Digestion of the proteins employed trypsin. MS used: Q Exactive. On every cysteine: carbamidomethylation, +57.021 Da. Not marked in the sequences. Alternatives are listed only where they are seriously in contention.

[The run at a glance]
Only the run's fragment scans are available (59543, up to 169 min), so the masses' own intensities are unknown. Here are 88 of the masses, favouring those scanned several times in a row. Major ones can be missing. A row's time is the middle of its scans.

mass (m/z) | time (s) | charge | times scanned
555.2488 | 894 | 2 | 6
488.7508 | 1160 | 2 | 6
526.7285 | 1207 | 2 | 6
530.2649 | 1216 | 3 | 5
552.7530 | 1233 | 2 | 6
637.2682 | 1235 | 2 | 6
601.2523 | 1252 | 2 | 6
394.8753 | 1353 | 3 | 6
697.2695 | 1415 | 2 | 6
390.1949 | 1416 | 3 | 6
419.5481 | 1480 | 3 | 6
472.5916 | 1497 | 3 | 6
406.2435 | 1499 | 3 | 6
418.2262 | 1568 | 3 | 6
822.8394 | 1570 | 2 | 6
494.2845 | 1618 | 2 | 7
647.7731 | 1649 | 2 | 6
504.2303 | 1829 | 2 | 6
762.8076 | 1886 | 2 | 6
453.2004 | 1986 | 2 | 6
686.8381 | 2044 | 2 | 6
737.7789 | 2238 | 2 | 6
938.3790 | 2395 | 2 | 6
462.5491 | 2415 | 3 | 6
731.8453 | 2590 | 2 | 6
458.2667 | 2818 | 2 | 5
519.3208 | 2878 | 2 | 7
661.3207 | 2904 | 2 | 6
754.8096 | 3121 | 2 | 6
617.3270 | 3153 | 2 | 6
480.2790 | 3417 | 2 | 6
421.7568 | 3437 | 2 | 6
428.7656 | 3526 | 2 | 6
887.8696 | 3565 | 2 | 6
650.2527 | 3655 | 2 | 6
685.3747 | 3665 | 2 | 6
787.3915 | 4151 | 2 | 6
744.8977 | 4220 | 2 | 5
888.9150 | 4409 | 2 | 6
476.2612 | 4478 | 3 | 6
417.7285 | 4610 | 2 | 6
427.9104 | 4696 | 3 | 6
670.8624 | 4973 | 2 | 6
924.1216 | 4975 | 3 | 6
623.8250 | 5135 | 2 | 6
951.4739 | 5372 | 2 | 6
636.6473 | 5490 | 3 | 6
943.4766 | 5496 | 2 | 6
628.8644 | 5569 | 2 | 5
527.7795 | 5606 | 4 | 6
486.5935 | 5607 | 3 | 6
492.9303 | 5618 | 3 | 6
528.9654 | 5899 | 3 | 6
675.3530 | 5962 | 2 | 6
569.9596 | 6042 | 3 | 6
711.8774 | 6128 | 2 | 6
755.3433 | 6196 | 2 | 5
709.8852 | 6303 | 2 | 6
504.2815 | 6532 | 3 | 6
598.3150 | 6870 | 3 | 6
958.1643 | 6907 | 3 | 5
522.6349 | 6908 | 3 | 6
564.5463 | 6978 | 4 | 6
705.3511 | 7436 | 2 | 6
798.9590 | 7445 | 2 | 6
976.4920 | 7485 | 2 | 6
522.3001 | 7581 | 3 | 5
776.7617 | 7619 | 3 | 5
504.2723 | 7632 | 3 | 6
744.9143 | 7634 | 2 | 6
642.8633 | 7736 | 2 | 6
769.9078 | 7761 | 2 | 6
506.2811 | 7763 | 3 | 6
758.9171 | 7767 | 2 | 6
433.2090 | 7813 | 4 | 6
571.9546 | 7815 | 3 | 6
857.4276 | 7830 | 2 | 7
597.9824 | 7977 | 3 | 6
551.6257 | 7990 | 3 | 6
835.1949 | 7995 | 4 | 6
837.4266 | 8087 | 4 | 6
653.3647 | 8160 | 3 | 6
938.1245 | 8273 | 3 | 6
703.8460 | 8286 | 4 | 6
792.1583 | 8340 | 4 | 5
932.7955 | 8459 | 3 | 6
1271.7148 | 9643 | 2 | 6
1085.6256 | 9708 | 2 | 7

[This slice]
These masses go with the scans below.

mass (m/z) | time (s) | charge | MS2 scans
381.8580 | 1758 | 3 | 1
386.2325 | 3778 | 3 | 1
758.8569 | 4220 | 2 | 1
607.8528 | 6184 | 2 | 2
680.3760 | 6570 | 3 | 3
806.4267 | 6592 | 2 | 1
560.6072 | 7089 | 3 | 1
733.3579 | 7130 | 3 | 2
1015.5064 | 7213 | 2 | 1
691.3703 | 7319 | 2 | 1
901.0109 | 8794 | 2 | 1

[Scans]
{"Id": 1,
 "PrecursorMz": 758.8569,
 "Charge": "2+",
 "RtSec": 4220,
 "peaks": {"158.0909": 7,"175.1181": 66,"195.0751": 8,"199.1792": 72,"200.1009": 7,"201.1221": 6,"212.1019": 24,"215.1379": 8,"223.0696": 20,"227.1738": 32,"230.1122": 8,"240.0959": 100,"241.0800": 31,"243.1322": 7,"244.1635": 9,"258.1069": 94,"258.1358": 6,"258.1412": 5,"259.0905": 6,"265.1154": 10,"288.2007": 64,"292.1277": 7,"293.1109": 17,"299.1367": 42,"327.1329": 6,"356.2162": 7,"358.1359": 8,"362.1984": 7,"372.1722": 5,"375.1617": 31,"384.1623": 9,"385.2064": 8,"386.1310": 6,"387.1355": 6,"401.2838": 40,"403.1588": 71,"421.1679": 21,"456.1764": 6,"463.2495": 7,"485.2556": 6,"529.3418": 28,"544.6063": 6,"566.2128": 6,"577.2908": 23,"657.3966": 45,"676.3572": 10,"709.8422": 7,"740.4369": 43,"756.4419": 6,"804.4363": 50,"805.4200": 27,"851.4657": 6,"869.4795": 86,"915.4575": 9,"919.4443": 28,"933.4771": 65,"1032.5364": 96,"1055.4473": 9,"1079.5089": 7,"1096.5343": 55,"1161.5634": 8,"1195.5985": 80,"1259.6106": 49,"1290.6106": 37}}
What each peak is: 158.0909 y1-NH3+ | 175.1181 y1+ | 199.1792 int. IL-CO | 227.1738 int. IL | 230.1122 a2+ | 240.0959 b2-H2O+ | 241.0800 b2-NH3+ | 258.1069 b2+ | 265.1154 int. YE-CO | 288.2007 y2+ | 292.1277 int. QY | 293.1109 int. YE | 299.1367 int. YY-CO | 327.1329 int. YY | 401.2838 y3+ | 403.1588 b3-H2O+ | 421.1679 b3+ | 456.1764 int. YYE | 529.3418 y4+ | 566.2128 b4-H2O+ | 657.3966 y5+ | 740.4369 y6-CH4SO+ | 804.4363 y6+ | 869.4795 y7-CH4SO+ | 915.4575 y7-H2O+ | 933.4771 y7+ | 1032.5364 y8-CH4SO+ | 1079.5089 y8-NH3+ | 1096.5343 y8+ | 1195.5985 y9-CH4SO+ | 1259.6106 y9+
Best candidate: EQYYEM(ox)QQILR
Posterior probability: 99%

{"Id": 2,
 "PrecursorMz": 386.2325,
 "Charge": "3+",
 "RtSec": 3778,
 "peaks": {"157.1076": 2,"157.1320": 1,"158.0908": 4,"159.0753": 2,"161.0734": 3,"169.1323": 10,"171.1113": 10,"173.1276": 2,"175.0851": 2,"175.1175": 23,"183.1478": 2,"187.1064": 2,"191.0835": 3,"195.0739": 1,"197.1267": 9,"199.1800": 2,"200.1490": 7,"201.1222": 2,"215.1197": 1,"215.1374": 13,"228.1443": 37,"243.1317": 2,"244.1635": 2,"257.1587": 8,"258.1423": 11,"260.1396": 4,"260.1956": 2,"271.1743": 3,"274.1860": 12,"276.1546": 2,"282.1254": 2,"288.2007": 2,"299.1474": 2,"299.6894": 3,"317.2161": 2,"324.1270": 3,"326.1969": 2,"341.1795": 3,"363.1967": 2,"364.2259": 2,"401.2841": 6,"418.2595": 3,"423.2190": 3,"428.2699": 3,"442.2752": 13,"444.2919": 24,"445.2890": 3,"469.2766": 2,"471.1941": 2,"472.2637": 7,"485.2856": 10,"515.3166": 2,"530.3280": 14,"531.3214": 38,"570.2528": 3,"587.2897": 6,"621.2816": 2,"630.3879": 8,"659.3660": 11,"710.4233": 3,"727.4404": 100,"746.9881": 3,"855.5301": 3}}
What each peak is: 157.1076 y1-H2O+ | 158.0908 y1-NH3+ | 169.1323 int. PV-CO | 171.1113 b2+ | 175.1175 y1+ | 187.1064 int. VS | 197.1267 int. PV | 257.1587 y2-NH3+ | 258.1423 int. SGI | 260.1396 int. MK | 274.1860 y2+ | 341.1795 int. PVSG | 364.2259 y7++ | 428.2699 y8++ | 444.2919 y4+ | 531.3214 y5+ | 630.3879 y6+ | 727.4404 y7+ | 855.5301 y8+
Best candidate: LGMKPVSGIVR
Posterior probability: 99%

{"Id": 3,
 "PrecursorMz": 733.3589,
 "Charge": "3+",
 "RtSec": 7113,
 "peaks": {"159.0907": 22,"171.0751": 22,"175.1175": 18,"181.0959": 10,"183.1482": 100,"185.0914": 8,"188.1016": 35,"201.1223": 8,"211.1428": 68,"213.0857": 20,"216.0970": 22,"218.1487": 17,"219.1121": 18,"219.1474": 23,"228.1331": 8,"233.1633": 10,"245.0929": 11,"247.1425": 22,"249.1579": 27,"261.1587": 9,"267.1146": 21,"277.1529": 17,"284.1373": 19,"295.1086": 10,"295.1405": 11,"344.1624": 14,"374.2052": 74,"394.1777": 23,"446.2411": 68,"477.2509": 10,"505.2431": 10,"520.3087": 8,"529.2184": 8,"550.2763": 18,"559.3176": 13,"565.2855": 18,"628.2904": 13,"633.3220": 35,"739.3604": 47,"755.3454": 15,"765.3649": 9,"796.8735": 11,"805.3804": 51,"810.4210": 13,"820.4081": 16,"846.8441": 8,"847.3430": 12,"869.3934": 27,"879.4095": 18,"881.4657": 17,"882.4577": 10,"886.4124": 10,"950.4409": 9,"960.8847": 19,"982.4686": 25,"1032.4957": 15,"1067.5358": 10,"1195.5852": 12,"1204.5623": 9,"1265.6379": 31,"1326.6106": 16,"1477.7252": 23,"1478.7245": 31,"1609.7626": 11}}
What each peak is: 159.0907 imm W | 201.1223 y2-NH3+ | 218.1487 y2+ | 374.2052 int. PIY | 446.2411 y4+ | 505.2431 int. PIYM | 559.3176 y5+ | 633.3220 y11++ | 739.3604 y13++ | 810.4210 y7+ | 881.4657 y8+ | 886.4124 y15++ | 982.4686 y17-H2O++ | 1032.4957 y18-NH3++ | 1067.5358 y9+ | 1265.6379 y11+ | 1477.7252 y13+ | 1478.7245 y13+ isotope
Best candidate: N(deam)VPIYMPDPTWANHLPMAK as its M+2 isotope
Posterior probability: 85%
Competing matches: none of these (prob. 15%)

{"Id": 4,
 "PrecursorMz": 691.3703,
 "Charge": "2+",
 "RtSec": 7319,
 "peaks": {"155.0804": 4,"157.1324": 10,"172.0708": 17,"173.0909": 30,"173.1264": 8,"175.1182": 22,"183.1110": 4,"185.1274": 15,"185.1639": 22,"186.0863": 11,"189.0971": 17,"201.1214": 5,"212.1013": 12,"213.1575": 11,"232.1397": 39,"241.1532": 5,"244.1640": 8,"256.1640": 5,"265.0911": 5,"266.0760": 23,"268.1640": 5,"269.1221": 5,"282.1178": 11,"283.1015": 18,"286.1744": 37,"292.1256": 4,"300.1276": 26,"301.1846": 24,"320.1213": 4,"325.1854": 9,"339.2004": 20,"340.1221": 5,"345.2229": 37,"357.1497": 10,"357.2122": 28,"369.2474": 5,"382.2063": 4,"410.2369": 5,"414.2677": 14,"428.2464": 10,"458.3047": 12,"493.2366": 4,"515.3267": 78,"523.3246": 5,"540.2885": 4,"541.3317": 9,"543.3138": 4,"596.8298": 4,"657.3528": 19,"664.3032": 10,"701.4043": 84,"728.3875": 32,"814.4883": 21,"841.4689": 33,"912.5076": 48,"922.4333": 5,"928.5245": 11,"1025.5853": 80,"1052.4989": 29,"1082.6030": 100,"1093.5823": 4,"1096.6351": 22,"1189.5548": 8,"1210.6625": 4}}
What each peak is: 155.0804 int. GP | 172.0708 b2+ | 175.1182 y1+ | 186.0863 int. GQ | 212.1013 int. PN | 232.1397 y2+ | 269.1221 int. GPN | 282.1178 b3-H2O+ | 283.1015 b3-NH3+ | 300.1276 b3+ | 325.1854 int. PNL | 340.1221 b4-NH3+ | 345.2229 y3+ | 357.1497 b4+ | 382.2063 int. GPNL | 458.3047 y4+ | 515.3267 y5+ | 664.3032 b7-NH3+ | 701.4043 y6+ | 814.4883 y7+ | 928.5245 y8+ | 1025.5853 y9+ | 1082.6030 y10+ | 1210.6625 y11+
Best candidate: NGQGPNLWGIIGR
Posterior probability: 99%

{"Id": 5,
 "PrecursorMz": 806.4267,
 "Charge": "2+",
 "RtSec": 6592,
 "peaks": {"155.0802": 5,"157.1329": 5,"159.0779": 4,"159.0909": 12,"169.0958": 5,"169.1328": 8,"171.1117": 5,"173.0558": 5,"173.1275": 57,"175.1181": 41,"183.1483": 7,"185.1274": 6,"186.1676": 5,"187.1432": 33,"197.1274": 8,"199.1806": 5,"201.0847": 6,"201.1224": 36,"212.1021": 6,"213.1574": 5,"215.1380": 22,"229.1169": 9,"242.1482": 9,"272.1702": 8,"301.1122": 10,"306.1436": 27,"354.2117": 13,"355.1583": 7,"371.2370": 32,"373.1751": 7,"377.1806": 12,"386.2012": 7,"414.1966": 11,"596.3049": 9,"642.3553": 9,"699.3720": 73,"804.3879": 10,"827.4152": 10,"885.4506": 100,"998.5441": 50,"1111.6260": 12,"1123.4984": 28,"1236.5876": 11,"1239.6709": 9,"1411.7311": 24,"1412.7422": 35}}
What each peak is: 159.0909 imm W | 169.1328 int. PV-CO | 173.0558 int. GD | 173.1275 a2+ | 175.1181 y1+ | 197.1274 int. PV | 201.0847 int. AE | 201.1224 b2+ | 242.1482 int. QL | 301.1122 int. GDQ | 354.2117 y3-NH3+ | 355.1583 b4-H2O+ | 371.2370 y3+ | 373.1751 b4+ | 414.1966 int. GDQL | 596.3049 b6-H2O+ | 642.3553 y6+ | 699.3720 y7+ | 885.4506 y8+ | 998.5441 y9+ | 1111.6260 y10+ | 1239.6709 y11+ | 1411.7311 y13+ | 1412.7422 y13+ isotope
Best candidate: TVGDQLLWGAAEPVR
Posterior probability: 99%

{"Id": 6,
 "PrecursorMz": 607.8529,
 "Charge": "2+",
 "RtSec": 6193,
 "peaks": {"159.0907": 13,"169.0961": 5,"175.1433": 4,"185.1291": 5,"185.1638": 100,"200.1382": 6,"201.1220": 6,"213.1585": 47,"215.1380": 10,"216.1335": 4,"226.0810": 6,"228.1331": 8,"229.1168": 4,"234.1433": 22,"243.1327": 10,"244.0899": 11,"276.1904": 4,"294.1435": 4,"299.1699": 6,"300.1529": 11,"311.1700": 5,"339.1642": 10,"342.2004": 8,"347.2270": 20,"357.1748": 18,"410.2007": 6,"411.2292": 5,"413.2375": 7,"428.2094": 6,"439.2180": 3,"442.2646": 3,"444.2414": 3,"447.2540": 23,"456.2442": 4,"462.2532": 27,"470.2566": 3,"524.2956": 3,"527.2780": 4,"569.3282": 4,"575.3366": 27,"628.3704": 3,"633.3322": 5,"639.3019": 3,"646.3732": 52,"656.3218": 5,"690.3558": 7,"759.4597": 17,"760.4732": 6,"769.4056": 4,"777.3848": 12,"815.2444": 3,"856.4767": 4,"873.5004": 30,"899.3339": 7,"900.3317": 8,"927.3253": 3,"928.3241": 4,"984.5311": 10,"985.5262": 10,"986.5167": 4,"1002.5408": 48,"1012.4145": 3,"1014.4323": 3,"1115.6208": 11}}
What each peak is: 185.1291 int. LA | 185.1638 a2+ | 200.1382 int. NL-CO | 201.1220 int. LS | 213.1585 b2+ | 215.1380 int. LE-CO | 216.1335 y2-H2O+ | 226.0810 int. EN-H2O | 228.1331 int. NL | 229.1168 int. LD | 234.1433 y2+ | 243.1327 int. LE | 244.0899 int. EN | 299.1699 int. NLA | 300.1529 int. ALD | 339.1642 int. LEN-H2O | 342.2004 b3+ | 347.2270 y3+ | 357.1748 int. LEN | 413.2375 int. LALD | 428.2094 int. ENLA | 439.2180 b4-NH3+ | 444.2414 y4-H2O+ | 456.2442 b4+ | 462.2532 y4+ | 470.2566 int. LENL | 569.3282 b5+ | 575.3366 y5+ | 646.3732 y6+ | 759.4597 y7+ | 856.4767 y8-NH3+ | 873.5004 y8+ | 984.5311 y9-H2O+ | 985.5262 y9-H2O+ isotope | 1002.5408 y9+ | 1115.6208 y10+
Best candidate: VLENLALDLSK
Posterior probability: 99%

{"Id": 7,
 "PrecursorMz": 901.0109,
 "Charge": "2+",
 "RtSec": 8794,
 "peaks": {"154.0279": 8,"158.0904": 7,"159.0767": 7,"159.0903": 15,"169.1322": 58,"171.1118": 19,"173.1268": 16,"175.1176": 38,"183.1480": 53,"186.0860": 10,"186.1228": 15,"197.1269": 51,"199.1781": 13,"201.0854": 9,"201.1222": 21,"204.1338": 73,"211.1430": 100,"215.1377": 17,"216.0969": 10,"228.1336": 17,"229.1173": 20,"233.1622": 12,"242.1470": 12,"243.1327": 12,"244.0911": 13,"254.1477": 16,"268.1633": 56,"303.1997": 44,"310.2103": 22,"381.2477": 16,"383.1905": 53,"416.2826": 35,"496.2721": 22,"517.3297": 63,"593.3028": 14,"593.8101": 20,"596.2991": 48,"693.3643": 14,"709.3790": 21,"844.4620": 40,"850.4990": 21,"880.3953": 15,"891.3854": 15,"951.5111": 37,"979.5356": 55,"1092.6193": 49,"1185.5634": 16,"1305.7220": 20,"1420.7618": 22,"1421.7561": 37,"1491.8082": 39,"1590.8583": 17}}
What each peak is: nothing assigned
Best candidate: no reliable match

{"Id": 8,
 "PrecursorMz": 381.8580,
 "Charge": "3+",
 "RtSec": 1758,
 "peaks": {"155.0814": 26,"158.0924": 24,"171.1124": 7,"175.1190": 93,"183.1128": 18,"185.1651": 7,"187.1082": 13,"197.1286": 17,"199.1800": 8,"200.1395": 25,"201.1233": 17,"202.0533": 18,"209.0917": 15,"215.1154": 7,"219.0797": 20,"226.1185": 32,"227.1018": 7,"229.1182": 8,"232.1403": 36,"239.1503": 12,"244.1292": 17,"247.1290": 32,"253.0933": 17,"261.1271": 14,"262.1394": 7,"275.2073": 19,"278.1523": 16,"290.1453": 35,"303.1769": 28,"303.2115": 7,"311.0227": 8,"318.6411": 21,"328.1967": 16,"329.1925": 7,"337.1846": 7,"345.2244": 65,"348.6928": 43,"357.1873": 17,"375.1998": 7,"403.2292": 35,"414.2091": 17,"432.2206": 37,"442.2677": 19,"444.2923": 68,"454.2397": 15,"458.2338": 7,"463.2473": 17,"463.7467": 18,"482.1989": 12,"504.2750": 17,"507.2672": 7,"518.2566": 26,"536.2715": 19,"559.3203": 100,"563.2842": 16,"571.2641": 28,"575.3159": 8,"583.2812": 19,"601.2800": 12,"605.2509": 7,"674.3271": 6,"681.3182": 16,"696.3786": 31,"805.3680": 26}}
What each peak is: 155.0814 b2-CH4SO+ | 158.0924 y1-NH3+ | 175.1190 y1+ | 215.1154 y2-NH3+ | 219.0797 b2+ | 226.1185 b3-CH4SO+ | 232.1403 y2+ | 328.1967 y3-NH3+ | 345.2244 y3+ | 348.6928 y6++ | 444.2923 y4+ | 454.2397 y9-H2O++ | 463.2473 y9++ | 463.7467 y9++ isotope | 559.3203 y5+ | 696.3786 y6+
Best candidate: AM(ox)AGTHDVLGR
Posterior probability: 99%

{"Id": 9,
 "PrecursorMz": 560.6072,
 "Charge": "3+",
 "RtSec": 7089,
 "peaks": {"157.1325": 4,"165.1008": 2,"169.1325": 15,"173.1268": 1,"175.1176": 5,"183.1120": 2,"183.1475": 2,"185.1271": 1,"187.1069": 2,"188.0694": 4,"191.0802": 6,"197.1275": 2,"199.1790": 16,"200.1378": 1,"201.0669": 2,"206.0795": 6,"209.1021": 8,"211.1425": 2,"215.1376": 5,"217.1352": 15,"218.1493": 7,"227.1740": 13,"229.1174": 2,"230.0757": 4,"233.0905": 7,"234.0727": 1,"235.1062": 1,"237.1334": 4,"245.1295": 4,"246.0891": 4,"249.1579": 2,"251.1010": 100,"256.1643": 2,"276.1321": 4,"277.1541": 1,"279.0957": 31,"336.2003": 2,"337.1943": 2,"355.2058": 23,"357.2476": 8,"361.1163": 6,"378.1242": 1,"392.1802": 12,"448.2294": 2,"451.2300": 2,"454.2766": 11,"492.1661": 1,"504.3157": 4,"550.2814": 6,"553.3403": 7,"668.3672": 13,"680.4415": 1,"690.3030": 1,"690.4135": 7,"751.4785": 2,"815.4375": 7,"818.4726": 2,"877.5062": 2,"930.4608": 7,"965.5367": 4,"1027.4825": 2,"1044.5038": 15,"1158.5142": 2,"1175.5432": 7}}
What each peak is: 199.1790 int. LL-CO | 200.1378 y2-H2O+ | 209.1021 int. HA | 217.1352 int. LM-CO | 218.1493 y2+ | 227.1740 int. LL | 230.0757 int. ND | 237.1334 int. VH | 245.1295 int. LM | 246.0891 int. MN | 249.1579 int. YL-CO | 251.1010 a2+ | 277.1541 int. YL | 279.0957 b2+ | 336.2003 int. VVH | 337.1943 y3-H2O+ | 355.2058 y3+ | 361.1163 int. MND | 378.1242 int. DFD | 392.1802 b3+ | 451.2300 int. DVVH | 454.2766 y4+ | 492.1661 int. NDFD | 553.3403 y5+ | 668.3672 y6+ | 815.4375 y7+ | 930.4608 y8+ | 1027.4825 y9-NH3+ | 1044.5038 y9+ | 1158.5142 y10-NH3+ | 1175.5432 y10+
Best candidate: DYLLMNDFDVVHAK
Posterior probability: 99%

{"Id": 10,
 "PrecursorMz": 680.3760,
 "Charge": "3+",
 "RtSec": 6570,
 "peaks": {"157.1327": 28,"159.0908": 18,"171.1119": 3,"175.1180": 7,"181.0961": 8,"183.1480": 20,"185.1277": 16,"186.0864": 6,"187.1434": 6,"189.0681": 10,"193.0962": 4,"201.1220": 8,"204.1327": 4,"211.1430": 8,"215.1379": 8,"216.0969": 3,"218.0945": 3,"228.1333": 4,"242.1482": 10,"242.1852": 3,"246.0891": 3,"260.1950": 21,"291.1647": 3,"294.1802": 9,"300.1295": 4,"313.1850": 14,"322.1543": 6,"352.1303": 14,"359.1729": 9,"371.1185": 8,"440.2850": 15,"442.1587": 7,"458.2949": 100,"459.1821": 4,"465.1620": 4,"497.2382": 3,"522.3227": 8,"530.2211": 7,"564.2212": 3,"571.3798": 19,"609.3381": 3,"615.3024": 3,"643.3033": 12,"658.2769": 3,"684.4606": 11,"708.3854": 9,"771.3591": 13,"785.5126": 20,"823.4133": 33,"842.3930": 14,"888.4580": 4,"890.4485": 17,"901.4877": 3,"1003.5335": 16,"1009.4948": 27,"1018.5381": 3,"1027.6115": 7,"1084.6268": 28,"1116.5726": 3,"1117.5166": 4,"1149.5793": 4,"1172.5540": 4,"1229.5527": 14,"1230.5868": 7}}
What each peak is: 157.1327 a2+ | 171.1119 int. LG | 183.1480 int. IP-CO | 185.1277 b2+ | 186.0864 int. GQ | 187.1434 int. TL-CO | 211.1430 int. IP | 215.1379 int. TL | 216.0969 int. QS | 228.1333 int. LGG | 242.1482 int. LQ | 242.1852 y2-H2O+ | 260.1950 y2+ | 300.1295 int. GGGQ | 313.1850 b3+ | 440.2850 y4-H2O+ | 458.2949 y4+ | 497.2382 b5-H2O+ | 571.3798 y5+ | 615.3024 a7+ | 643.3033 b7+ | 684.4606 y6+ | 771.3591 b8+ | 785.5126 y7+ | 842.3930 b9+ | 1027.6115 y10+ | 1084.6268 y11+
Best candidate: ALQSDGAQALGGGQTLIPTLK
Posterior probability: 99%

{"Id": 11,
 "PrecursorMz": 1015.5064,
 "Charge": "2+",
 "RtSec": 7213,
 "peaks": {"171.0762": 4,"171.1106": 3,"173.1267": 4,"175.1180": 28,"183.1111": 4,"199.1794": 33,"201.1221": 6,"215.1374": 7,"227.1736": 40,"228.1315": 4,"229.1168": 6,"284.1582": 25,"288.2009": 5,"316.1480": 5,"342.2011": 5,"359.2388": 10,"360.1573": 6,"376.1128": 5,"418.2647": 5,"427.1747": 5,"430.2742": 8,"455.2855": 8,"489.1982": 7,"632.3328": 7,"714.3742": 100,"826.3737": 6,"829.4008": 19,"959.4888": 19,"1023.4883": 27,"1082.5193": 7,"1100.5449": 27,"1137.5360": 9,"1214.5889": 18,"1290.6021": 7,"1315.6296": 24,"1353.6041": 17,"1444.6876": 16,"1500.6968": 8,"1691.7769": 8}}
What each peak is: 175.1180 y1+ | 199.1794 a2+ | 201.1221 int. ID-CO | 215.1374 int. TI | 227.1736 b2+ | 229.1168 int. ID | 288.2009 y2+ | 342.2011 int. IID | 359.2388 y3+ | 360.1573 int. IDM | 376.1128 int. DME | 455.2855 b4+ | 489.1982 int. IDME | 714.3742 y6+ | 829.4008 y7+ | 1100.5449 y10+ | 1214.5889 y11+ | 1315.6296 y12+ | 1444.6876 y13+
Best candidate: LIIDMETNGTIDPEEAIR
Posterior probability: 99%

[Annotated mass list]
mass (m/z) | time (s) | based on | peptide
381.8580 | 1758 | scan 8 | AM(ox)AGTHDVLGR
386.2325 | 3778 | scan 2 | LGMKPVSGIVR
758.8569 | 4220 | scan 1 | EQYYEM(ox)QQILR
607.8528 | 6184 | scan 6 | VLENLALDLSK
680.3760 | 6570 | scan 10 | ALQSDGAQALGGGQTLIPTLK
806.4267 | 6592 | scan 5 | TVGDQLLWGAAEPVR
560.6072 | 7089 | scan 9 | DYLLMNDFDVVHAK
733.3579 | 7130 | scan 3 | N(deam)VPIYMPDPTWANHLPMAK as its M+2 isotope
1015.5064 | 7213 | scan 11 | LIIDMETNGTIDPEEAIR
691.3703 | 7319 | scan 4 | NGQGPNLWGIIGR
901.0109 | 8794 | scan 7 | not assigned